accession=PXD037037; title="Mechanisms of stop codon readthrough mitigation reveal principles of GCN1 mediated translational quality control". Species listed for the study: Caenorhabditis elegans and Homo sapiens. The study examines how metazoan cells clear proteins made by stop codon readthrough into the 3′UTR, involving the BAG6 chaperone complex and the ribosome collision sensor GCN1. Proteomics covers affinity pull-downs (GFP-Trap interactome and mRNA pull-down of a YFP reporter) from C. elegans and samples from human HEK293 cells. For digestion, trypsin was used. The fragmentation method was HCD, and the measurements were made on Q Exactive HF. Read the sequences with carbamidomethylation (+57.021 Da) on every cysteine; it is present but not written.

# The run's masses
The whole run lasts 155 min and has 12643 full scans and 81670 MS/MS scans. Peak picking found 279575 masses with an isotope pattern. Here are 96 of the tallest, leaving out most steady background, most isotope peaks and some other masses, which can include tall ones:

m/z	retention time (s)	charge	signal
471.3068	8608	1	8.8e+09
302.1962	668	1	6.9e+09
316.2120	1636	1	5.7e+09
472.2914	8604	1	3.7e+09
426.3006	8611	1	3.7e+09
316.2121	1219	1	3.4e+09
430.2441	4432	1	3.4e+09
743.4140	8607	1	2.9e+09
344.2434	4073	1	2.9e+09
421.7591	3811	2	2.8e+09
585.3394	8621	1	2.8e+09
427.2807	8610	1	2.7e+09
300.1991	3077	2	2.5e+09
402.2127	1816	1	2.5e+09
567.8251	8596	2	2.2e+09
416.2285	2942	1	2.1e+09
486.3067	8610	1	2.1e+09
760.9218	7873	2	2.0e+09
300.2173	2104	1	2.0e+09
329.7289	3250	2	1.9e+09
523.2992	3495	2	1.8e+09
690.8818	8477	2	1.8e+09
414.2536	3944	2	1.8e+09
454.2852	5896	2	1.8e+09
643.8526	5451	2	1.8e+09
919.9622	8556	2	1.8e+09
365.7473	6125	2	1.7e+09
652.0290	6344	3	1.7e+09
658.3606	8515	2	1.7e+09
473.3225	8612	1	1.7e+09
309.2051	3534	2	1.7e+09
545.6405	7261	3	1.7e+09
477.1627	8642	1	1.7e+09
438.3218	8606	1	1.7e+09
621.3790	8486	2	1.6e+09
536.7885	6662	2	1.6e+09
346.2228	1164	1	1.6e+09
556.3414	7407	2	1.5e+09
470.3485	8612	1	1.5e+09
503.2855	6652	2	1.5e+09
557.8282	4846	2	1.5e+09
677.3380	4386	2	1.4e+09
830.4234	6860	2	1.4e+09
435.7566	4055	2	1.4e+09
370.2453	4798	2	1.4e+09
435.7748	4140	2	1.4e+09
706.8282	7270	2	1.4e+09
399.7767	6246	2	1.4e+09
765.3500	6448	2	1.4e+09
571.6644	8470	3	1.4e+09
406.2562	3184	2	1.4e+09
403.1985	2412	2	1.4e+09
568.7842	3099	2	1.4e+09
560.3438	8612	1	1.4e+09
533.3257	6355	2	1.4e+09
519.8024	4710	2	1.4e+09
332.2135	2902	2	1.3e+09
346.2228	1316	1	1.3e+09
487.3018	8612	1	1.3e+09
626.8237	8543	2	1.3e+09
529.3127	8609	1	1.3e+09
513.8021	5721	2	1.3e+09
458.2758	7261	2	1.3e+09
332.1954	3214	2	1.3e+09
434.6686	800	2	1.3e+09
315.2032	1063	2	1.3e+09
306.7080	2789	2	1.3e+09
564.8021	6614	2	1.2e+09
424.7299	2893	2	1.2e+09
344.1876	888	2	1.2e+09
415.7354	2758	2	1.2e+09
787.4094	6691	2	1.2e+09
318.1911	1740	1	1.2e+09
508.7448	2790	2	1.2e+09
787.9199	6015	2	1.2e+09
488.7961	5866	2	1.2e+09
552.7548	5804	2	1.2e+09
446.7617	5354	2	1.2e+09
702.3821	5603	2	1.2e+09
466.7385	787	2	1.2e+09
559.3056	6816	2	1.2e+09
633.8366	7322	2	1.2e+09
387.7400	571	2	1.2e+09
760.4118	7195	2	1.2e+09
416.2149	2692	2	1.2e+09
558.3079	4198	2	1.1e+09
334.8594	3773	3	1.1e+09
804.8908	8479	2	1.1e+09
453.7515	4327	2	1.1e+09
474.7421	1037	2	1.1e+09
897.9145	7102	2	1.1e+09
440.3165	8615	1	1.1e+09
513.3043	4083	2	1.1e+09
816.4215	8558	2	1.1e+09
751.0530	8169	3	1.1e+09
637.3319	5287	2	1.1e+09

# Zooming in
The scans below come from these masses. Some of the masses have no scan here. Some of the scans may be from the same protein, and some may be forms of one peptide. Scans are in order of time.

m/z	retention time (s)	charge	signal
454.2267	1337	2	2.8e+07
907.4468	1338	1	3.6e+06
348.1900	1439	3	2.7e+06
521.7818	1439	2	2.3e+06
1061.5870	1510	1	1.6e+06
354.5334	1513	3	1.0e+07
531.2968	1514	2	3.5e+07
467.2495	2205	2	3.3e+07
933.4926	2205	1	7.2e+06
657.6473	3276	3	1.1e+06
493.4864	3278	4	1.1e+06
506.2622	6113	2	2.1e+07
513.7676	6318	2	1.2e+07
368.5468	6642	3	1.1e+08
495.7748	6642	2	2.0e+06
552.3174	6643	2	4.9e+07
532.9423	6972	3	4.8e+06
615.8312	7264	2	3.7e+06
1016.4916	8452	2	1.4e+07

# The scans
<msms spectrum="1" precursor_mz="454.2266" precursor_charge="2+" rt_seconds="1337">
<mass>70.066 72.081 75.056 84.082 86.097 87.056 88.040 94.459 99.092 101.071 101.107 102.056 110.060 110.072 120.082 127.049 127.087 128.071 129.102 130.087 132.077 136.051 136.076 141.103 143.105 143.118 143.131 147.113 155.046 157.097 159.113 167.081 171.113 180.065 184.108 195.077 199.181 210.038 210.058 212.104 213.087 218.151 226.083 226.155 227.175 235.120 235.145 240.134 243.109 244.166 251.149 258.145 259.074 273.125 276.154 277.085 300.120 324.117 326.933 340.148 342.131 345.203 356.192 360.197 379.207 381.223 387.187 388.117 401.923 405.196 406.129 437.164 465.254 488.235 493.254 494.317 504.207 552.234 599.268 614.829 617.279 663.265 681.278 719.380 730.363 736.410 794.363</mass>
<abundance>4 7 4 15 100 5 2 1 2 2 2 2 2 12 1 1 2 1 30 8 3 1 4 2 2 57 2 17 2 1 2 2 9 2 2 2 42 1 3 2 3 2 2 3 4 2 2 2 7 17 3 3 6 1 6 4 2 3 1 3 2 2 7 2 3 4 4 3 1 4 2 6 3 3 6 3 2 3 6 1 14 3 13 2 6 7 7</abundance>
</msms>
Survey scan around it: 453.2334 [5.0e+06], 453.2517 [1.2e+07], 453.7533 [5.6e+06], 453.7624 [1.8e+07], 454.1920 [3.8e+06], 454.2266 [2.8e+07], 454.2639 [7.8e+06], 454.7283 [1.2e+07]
Proposed peptides:
  LIEM[Oxidation]EEK - highly likely, 95%
From: arginine kinase (CELE_W10C8.5, O45011)
Fragment ions:
84.082 K-NH3 immonium
86.097 L/I immonium
101.107 K immonium
102.056 E immonium
129.102 y1-H2O
130.087 y1-NH3
147.113 y1
199.181 a2
227.175 b2
258.145 y2-H2O
276.154 y2
387.187 y3-H2O
388.117 int(EM[Oxidation]E-H2O)
405.196 y3
406.129 int(EM[Oxidation]E)
488.235 y4-CH4SO
552.234 y4
617.279 y5-CH4SO
663.265 y5-H2O
681.278 y5
730.363 y6-CH4SO
794.363 y6

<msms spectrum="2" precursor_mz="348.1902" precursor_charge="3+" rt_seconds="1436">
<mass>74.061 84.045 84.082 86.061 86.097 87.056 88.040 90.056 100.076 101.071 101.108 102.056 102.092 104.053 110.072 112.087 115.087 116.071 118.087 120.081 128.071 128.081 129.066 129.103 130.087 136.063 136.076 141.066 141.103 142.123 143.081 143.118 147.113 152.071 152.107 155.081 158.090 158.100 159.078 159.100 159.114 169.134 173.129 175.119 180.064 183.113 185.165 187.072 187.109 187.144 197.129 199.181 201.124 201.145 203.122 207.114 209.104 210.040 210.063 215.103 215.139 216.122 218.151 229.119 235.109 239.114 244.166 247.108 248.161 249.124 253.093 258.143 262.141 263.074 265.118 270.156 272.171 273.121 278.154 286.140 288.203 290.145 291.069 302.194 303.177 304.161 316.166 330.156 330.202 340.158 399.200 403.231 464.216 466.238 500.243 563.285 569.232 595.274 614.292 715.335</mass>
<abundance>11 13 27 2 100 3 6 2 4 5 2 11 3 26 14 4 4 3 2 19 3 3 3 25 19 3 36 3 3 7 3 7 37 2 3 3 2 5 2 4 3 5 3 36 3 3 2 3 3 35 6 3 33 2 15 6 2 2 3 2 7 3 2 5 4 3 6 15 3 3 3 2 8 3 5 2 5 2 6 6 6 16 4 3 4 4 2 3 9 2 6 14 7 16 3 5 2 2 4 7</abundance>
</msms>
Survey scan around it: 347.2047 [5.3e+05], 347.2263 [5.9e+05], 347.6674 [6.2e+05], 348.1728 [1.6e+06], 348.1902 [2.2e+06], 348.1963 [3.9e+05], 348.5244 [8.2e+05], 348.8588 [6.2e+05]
Proposed peptides:
  LTLTNTHDK - highly likely, 90%
  LTITNTHDK - less likely, 5%
From: Major sperm protein (CELE_F36H12.3, O76719)
Fragment ions (top candidate):
74.061 y1++
84.082 K-NH3 immonium
86.097 L/I immonium
87.056 N immonium
88.040 D immonium
101.108 K immonium
110.072 H immonium
129.103 y1-H2O
130.087 y1-NH3
147.113 y1
187.144 a2
197.129 b2-H2O
215.139 b2
262.141 y2
399.200 y3
500.243 y4
614.292 y5
715.335 y6

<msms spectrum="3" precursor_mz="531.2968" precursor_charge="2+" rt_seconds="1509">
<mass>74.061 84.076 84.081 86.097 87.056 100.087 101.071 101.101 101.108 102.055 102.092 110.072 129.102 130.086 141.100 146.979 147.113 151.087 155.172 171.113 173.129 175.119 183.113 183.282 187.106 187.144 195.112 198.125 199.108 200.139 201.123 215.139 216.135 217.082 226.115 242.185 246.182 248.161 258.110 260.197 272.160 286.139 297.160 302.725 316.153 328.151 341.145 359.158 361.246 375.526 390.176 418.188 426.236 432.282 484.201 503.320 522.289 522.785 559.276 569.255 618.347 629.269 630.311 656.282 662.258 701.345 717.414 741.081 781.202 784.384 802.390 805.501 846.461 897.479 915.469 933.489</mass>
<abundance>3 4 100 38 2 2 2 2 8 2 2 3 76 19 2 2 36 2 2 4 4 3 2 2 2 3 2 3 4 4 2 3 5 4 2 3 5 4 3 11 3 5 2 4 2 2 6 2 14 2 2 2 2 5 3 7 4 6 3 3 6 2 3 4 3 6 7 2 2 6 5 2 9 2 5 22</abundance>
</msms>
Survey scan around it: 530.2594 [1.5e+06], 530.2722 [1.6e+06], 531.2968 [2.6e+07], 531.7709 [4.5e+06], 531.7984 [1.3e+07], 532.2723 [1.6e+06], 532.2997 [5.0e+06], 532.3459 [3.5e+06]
Proposed peptides:
  KSEVDAATIK - almost certain, 99%
From: arginine kinase (CELE_W10C8.5, O45011)
Fragment ions:
74.061 T immonium
84.081 K-NH3 immonium
86.097 L/I immonium
101.108 a1
102.055 E immonium
129.102 y1-H2O
130.086 y1-NH3
147.113 y1
187.144 int(TI-CO)
198.125 b2-H2O
199.108 b2-NH3
215.139 int(TI)
216.135 b2
217.082 int(SE)
242.185 y2-H2O
258.110 int(DAA)
260.197 y2
286.139 int(VDA)
316.153 int(SEV)
328.151 b3-NH3
359.158 int(DAAT)
361.246 y3
426.236 b4-H2O
432.282 y4
503.320 y5
522.289 prec-H2O++
522.785 prec-NH3++
559.276 b5
618.347 y6
630.311 b6
701.345 b7
717.414 y7
784.384 b8-H2O
802.390 b8
846.461 y8
897.479 b9-H2O
915.469 b9
933.489 y9

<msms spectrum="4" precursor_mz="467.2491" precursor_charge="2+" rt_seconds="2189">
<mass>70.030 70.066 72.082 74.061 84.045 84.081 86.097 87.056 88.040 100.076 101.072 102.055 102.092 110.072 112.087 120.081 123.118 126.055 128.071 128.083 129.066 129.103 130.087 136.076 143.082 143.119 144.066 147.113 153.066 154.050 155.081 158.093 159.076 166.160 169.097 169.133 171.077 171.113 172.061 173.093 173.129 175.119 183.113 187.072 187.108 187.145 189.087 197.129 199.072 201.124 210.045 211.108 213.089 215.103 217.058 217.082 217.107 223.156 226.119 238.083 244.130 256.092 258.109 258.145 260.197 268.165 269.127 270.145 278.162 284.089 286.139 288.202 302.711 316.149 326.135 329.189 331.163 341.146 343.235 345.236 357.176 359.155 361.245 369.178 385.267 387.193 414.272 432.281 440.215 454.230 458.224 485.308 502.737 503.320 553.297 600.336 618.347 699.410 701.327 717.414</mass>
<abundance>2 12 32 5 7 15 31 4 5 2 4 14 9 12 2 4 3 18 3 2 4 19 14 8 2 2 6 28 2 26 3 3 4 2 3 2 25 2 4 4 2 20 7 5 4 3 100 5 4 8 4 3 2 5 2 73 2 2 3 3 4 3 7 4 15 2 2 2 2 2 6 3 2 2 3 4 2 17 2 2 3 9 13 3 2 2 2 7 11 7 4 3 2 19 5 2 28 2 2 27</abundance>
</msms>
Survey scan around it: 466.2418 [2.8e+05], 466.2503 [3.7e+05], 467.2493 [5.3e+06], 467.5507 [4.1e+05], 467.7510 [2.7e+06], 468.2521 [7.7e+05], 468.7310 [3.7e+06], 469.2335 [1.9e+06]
Relative to scan 3, this peptide measures about 128.10 Da lighter. The peaks in common include scan 3's y1, y2, y3, y4, y5, y6 and y7.
Proposed peptides:
  SEVDAATIK - almost certain, 99%
From: arginine kinase (CELE_W10C8.5, O45011)
Fragment ions:
72.082 V immonium
74.061 T immonium
84.045 E-H2O immonium
84.081 K-NH3 immonium
86.097 L/I immonium
88.040 D immonium
102.055 E immonium
129.103 y1-H2O
130.087 y1-NH3
143.082 int(AA)
147.113 y1
155.081 int(AT-H2O)
159.076 int(DA-CO)
173.093 int(AT)
187.072 int(DA)
187.108 int(VD-CO)
189.087 a2
199.072 b2-H2O
215.103 int(VD)
217.082 b2
226.119 int(AAT-H2O)
244.130 int(AAT)
258.109 int(DAA)
260.197 y2
286.139 int(VDA)
316.149 b3
343.235 y3-H2O
357.176 int(VDAA)
359.155 int(DAAT)
361.245 y3
414.272 y4-H2O
432.281 y4
485.308 y5-H2O
503.320 y5
600.336 y6-H2O
618.347 y6
699.410 y7-H2O
717.414 y7

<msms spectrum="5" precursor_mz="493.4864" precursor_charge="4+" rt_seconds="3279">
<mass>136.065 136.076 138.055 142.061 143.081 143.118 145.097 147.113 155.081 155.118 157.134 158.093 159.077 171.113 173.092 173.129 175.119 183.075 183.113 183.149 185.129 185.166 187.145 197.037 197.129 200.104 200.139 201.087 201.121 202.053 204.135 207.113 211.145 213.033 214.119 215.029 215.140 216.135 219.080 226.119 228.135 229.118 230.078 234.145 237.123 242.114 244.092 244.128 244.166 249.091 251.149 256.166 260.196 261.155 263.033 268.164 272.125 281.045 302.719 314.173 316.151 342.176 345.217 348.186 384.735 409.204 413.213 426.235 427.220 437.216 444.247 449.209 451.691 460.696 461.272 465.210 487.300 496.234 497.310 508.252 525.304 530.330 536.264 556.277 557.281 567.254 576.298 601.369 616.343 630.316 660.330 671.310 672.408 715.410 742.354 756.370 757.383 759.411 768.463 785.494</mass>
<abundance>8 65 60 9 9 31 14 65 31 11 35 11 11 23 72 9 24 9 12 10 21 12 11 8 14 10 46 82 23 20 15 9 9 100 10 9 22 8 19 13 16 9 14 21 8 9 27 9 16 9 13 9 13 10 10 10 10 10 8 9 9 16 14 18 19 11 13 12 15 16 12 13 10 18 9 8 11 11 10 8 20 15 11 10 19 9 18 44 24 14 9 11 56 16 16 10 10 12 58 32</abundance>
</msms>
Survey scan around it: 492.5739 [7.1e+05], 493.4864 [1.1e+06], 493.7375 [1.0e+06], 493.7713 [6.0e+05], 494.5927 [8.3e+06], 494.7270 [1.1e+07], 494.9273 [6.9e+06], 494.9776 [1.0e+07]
Proposed peptides:
  GIHGEHSDSVGGVYDISNK - almost certain, 99%
From: a variant or close relative of arginine kinase (CELE_W10C8.5, O45011)
Fragment ions:
136.076 Y immonium
143.118 a2
147.113 y1
171.113 b2
244.128 y2-NH3
261.155 y2
316.151 b6++
348.186 y3
444.247 y4-NH3
451.691 b9-H2O++
460.696 b9++
461.272 y4
567.254 b12++
576.298 y5

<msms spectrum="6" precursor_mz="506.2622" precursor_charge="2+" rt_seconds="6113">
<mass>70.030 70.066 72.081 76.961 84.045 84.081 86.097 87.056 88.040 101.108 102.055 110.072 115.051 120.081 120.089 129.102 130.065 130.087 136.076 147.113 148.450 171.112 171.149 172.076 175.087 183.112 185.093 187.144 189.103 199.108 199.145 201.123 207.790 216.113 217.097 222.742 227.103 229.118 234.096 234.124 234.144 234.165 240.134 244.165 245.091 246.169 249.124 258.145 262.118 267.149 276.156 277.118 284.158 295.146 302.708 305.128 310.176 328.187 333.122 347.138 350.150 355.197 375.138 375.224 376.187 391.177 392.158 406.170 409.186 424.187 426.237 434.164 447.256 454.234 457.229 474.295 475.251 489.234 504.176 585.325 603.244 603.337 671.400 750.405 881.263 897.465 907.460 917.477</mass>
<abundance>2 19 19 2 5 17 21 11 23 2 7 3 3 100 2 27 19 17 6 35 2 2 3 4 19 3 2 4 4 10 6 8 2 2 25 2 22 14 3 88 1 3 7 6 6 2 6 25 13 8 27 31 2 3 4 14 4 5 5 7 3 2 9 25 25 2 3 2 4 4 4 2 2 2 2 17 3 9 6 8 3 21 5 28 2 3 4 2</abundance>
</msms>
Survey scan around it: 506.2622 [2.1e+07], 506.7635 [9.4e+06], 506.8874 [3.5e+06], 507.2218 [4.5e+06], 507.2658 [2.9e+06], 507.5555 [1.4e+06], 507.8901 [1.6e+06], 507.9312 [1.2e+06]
Proposed peptides:
  NFFEVVEK - almost certain, 99%
From: Dehydrogenase/reductase SDR family member 1 (dhs-9, Q9N538)
Fragment ions:
72.081 V immonium
84.045 E-H2O immonium
84.081 K-NH3 immonium
87.056 a1
101.108 K immonium
102.055 E immonium
120.081 F immonium
129.102 y1-H2O
130.087 y1-NH3
147.113 y1
171.149 int(VV-CO)
199.145 int(VV)
201.123 int(EV-CO)
229.118 int(EV)
234.124 a2
245.091 b2-NH3
249.124 int(FE-CO)
258.145 y2-H2O
262.118 b2
267.149 int(FF-CO)
276.156 y2
277.118 int(FE)
295.146 int(FF)
310.176 int(EVV-H2O)
328.187 int(EVV)
375.224 y3
376.187 int(FEV)
391.177 b3-H2O
392.158 b3-NH3
409.186 b3
424.187 int(FFE)
457.229 int(EVVE)
474.295 y4
585.325 y5-H2O
603.337 y5
750.405 y6
897.465 y7

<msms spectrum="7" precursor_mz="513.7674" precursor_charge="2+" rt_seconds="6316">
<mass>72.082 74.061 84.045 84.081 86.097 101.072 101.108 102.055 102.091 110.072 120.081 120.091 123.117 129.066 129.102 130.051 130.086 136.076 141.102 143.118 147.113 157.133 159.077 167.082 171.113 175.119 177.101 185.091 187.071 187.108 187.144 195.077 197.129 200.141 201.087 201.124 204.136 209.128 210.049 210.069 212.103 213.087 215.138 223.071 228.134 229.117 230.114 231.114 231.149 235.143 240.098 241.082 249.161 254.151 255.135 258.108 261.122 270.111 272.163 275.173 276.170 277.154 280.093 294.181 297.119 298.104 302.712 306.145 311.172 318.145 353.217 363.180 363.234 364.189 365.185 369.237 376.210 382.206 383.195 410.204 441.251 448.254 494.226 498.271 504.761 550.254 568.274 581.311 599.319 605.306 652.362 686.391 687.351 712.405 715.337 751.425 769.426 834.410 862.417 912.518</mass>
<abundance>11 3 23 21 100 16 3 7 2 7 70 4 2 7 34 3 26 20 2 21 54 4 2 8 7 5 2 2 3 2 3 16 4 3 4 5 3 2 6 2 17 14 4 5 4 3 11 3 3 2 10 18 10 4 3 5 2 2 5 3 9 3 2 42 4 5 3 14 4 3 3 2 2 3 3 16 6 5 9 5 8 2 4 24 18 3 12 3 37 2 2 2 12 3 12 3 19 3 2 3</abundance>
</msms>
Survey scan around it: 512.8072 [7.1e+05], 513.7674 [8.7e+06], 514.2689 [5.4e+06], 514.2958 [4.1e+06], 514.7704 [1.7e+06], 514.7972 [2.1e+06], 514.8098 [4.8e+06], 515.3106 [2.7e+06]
Proposed peptides:
  QEGLTGFFK - almost certain, 99%
From: Phosphate carrier protein, mitochondrial (CELE_T05F1.8, Q9XUR1)
Fragment ions:
74.061 T immonium
84.045 E-H2O immonium
84.081 K-NH3 immonium
86.097 L/I immonium
101.072 a1
101.108 K immonium
102.055 E immonium
120.081 F immonium
129.102 y1-H2O
130.086 y1-NH3
143.118 int(GL-CO)
147.113 y1
159.077 int(TG)
171.113 int(GL)
187.071 int(EG)
187.144 int(LT-CO)
197.129 int(LT-H2O)
215.138 int(LT)
230.114 a2
240.098 b2-H2O
241.082 b2-NH3
254.151 int(GLT-H2O)
258.108 b2
272.163 int(GLT)
276.170 y2-H2O
277.154 y2-NH3
294.181 y2
297.119 b3-H2O
298.104 b3-NH3
306.145 int(TGF)
376.210 y7-H2O++
410.204 b4-H2O
441.251 y3
498.271 y4
504.761 prec-H2O++
568.274 b6-H2O
581.311 y5-H2O
599.319 y5
712.405 y6
715.337 b7-H2O
769.426 y7
862.417 b8-H2O

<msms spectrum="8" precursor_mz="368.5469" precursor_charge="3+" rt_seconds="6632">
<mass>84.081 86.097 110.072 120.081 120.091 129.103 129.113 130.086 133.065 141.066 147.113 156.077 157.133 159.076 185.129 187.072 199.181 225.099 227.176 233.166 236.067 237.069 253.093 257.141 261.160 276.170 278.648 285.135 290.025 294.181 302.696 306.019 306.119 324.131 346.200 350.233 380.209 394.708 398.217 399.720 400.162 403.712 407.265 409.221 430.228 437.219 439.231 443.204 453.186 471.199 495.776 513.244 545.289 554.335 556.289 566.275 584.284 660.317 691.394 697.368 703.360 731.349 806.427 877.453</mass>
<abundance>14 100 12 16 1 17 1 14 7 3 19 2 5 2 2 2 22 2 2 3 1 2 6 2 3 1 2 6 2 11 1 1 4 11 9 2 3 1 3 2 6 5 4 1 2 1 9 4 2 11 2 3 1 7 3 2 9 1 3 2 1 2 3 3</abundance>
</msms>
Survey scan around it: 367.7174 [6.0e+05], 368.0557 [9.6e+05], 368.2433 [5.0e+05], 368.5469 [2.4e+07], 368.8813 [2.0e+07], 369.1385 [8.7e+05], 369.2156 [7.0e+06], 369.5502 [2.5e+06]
Proposed peptides:
  LIADHFLFK - almost certain, 99%
From: arginine kinase (CELE_W10C8.5, O45011)
Fragment ions:
84.081 K-NH3 immonium
86.097 L/I immonium
110.072 H immonium
120.081 F immonium
129.103 y1-H2O
130.086 y1-NH3
147.113 y1
157.133 int(IA-CO)
159.076 int(AD-CO)
185.129 int(IA)
187.072 int(AD)
199.181 a2
225.099 int(DH-CO)
227.176 b2
233.166 int(FL-CO)
253.093 int(DH)
257.141 int(HF-CO)
261.160 int(FL)
276.170 y2-H2O
285.135 int(HF)
294.181 y2
324.131 int(ADH)
346.200 y5++
394.708 y6-H2O++
398.217 int(HFL)
400.162 int(DHF)
403.712 y6++
407.265 y3
430.228 y7-H2O++
439.231 y7++
471.199 int(ADHF)
495.776 y8++
513.244 int(DHFL)
545.289 int(HFLF)
554.335 y4
691.394 y5
697.368 b6
806.427 y6
877.453 y7

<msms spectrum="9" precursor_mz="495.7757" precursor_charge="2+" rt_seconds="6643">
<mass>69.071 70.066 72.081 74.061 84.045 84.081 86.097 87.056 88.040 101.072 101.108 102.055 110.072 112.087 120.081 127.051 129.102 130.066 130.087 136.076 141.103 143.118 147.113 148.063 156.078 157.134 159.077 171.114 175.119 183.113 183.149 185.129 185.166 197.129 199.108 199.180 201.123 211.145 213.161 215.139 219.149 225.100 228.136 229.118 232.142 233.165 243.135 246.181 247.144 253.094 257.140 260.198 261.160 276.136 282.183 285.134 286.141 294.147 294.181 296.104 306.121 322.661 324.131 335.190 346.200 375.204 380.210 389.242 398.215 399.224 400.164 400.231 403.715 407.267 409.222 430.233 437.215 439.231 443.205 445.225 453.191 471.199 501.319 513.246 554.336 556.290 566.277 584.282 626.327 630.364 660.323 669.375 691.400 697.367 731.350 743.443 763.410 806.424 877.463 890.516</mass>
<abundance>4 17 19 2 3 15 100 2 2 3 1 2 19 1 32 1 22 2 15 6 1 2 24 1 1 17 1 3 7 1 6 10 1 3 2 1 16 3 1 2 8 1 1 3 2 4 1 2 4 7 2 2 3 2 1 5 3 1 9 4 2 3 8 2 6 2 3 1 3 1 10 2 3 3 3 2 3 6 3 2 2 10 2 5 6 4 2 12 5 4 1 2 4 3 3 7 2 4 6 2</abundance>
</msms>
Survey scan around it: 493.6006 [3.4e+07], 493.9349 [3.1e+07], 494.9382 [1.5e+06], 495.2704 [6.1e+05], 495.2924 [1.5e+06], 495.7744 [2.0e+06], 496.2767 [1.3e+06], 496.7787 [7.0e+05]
Relative to scan 8, the neutral mass is about 113.08 Da lighter. The two peak together, so the shorter may have broken off the longer in the ion source. Recurring here: that scan's y3, y4, y5, y5++, y6, y6++, y7 and y7++. Moved by the same mass: scan 8's b6 to 584.282 (b5 here).
Proposed peptides:
  IADHFLFK - almost certain, 99%
From: arginine kinase (CELE_W10C8.5, O45011)
Fragment ions:
84.081 K-NH3 immonium
86.097 L/I immonium
88.040 D immonium
101.108 K immonium
110.072 H immonium
120.081 F immonium
129.102 y1-H2O
130.087 y1-NH3
147.113 y1
157.134 a2
185.129 b2
225.100 int(DH-CO)
233.165 int(FL-CO)
253.094 int(DH)
257.140 int(HF-CO)
261.160 int(FL)
285.134 int(HF)
294.181 y2
324.131 int(ADH)
346.200 y5++
400.164 int(DHF)
403.715 y6++
407.267 y3
409.222 a4
430.233 y7-H2O++
437.215 b4
439.231 y7++
471.199 int(ADHF)
513.246 int(DHFL)
554.336 y4
556.290 a5
566.277 b5-H2O
584.282 b5
669.375 a6
691.400 y5
697.367 b6
806.424 y6
877.463 y7

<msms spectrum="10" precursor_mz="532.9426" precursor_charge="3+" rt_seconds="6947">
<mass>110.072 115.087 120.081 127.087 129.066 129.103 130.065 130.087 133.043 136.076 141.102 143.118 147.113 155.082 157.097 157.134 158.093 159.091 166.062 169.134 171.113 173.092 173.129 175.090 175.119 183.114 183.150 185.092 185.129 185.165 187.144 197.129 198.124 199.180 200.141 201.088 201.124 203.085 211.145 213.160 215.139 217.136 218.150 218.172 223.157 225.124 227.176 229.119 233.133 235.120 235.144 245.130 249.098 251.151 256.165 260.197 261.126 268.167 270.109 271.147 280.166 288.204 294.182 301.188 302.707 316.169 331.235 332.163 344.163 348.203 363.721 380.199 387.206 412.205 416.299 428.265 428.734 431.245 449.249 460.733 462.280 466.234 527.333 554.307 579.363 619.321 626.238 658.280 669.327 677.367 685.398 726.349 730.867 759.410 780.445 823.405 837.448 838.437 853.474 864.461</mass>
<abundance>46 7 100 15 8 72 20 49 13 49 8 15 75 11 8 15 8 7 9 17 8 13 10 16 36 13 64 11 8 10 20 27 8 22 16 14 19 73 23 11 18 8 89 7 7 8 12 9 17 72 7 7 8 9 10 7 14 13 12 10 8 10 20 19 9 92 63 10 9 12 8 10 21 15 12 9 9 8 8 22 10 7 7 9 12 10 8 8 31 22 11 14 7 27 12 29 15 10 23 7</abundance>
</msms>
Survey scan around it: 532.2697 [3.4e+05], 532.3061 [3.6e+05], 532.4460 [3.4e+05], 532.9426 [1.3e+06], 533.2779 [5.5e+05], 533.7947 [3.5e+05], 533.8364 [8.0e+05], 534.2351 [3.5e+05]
Proposed peptides:
  PHITIDPPGDLM[Oxidation]FK - highly likely, 90%
Fragment ions:
110.072 H immonium
120.081 F immonium
129.103 y1-H2O
130.087 y1-NH3
147.113 y1
235.120 b2
270.109 int(PGD)
294.182 y2
348.203 b3
412.205 y7++
428.734 y8-CH4SO++
431.245 b4-H2O
449.249 b4
460.733 y8++
554.307 y4
669.327 y5
677.367 b6
726.349 y6
759.410 y7-CH4SO
823.405 y7

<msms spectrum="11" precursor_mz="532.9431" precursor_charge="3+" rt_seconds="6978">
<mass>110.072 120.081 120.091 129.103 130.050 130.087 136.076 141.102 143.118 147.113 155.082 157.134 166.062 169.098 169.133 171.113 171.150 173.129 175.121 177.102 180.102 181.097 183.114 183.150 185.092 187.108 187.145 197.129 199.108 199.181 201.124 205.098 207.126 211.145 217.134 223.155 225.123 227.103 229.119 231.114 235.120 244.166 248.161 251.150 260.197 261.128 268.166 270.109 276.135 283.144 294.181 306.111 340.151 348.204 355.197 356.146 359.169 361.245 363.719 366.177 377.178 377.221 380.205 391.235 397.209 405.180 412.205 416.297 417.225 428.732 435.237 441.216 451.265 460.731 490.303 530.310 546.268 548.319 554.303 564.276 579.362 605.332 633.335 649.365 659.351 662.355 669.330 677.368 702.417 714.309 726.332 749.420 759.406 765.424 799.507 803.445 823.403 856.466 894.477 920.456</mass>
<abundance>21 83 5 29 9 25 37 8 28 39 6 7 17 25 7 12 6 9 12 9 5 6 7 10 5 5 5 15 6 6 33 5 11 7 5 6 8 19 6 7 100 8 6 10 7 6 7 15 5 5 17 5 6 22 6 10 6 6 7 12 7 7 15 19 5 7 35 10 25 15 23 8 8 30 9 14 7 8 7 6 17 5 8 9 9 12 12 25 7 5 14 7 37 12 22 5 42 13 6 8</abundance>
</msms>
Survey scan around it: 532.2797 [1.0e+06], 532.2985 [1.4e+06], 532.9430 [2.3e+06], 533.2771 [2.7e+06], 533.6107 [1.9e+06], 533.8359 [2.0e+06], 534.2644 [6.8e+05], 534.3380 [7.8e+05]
Proposed peptides:
  PHISIEPPGDLM[Oxidation]FK - almost certain, 99%
From: Major sperm protein (CELE_F36H12.3, O76719)
Fragment ions:
110.072 H immonium
120.081 F immonium
129.103 y1-H2O
130.087 y1-NH3
147.113 y1
155.082 int(PG)
173.129 int(IS-CO)
183.114 int(IS-H2O)
199.108 int(EP-CO)
201.124 int(IS)
207.126 a2
223.155 int(HI-CO)
227.103 int(EP)
229.119 int(DL)
235.120 b2
251.150 int(HI)
261.128 int(LM[Oxidation])
270.109 int(PGD)
294.181 y2
348.204 b3
377.221 y3-CH4SO
380.205 y7-CH4SO++
412.205 y7++
417.225 b4-H2O
428.732 y8-CH4SO++
435.237 b4
441.216 y3
451.265 int(HISI)
460.731 y8++
490.303 y4-CH4SO
530.310 b5-H2O
548.319 b5
554.303 y4
605.332 y5-CH4SO
649.365 a6
659.351 b6-H2O
662.355 y6-CH4SO
669.330 y5
677.368 b6
759.406 y7-CH4SO
823.403 y7
920.456 y8

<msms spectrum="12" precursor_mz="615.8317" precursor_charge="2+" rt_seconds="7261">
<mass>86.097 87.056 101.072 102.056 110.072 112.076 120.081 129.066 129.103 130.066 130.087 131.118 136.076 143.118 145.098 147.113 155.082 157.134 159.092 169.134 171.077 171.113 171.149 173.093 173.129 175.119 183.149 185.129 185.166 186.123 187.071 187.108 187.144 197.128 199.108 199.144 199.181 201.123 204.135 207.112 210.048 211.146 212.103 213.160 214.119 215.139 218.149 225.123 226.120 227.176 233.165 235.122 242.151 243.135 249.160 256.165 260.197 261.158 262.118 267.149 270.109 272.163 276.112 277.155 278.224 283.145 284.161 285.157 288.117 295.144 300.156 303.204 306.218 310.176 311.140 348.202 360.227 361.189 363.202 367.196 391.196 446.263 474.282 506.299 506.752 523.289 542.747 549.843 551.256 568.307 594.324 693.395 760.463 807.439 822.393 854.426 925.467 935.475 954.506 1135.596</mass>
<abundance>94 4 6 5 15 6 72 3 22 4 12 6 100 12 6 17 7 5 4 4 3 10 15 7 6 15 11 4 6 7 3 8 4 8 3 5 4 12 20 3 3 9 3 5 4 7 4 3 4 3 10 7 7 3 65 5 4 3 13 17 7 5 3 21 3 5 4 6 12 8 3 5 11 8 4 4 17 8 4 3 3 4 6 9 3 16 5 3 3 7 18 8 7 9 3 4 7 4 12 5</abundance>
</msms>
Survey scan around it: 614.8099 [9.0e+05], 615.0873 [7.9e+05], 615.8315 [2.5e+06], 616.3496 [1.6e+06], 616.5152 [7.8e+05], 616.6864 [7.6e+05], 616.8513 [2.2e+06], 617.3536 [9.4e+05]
Proposed peptides:
  YLFNVAYGVGK - almost certain, 99%
From: Dehydrogenase/reductase SDR family member 1 (dhs-9, Q9N538)
Fragment ions:
86.097 L/I immonium
87.056 N immonium
120.081 F immonium
129.103 y1-H2O
130.087 y1-NH3
136.076 Y immonium
143.118 int(VA-CO)
147.113 y1
171.113 int(VA)
186.123 y2-H2O
187.108 y2-NH3
204.135 y2
214.119 int(NV)
249.160 a2
262.118 int(FN)
277.155 b2
285.157 int(NVA)
303.204 y3
360.227 y4
361.189 int(FNV)
391.196 int(VAYG)
523.289 y5
594.324 y6
693.395 y7
807.439 y8
954.506 y9

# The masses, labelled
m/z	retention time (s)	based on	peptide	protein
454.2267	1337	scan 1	LIEM[Oxidation]EEK	arginine kinase (O45011)
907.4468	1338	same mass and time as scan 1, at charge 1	LIEM[Oxidation]EEK	arginine kinase (O45011)
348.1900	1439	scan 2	LTLTNTHDK	Major sperm protein (O76719)
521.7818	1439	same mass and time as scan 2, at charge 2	LTLTNTHDK	Major sperm protein (O76719)
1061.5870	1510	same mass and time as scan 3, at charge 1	KSEVDAATIK	arginine kinase (O45011)
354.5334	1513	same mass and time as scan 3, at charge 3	KSEVDAATIK	arginine kinase (O45011)
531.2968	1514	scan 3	KSEVDAATIK	arginine kinase (O45011)
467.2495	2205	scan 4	SEVDAATIK	arginine kinase (O45011)
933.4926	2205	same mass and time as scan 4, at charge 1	SEVDAATIK	arginine kinase (O45011)
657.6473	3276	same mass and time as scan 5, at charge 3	GIHGEHSDSVGGVYDISNK	a variant or close relative of arginine kinase (O45011)
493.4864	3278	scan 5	GIHGEHSDSVGGVYDISNK	a variant or close relative of arginine kinase (O45011)
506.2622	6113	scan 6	NFFEVVEK	dhs-9
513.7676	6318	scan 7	QEGLTGFFK	Phosphate carrier protein, mitochondrial (Q9XUR1)
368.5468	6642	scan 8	LIADHFLFK	arginine kinase (O45011)
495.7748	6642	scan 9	IADHFLFK	arginine kinase (O45011)
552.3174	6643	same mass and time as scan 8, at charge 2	LIADHFLFK	arginine kinase (O45011)
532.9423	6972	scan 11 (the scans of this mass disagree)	PHISIEPPGDLM[Oxidation]FK	Major sperm protein (O76719)
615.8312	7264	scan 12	YLFNVAYGVGK	dhs-9
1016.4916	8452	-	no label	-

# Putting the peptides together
- Scans 1, 3, 4, 5, 8 and 9: 6 peptides of arginine kinase (CELE_W10C8.5, O45011) or of its close relatives.
- Scans 2 and 11: 2 peptides of Major sperm protein (CELE_F36H12.3, O76719). These scans cover residues 225-238 and 247-255 of its 335 residues.
- Scans 6 and 12: 2 peptides of Dehydrogenase/reductase SDR family member 1 (dhs-9, Q9N538). These scans cover residues 81-88 and 165-175 of its 319 residues.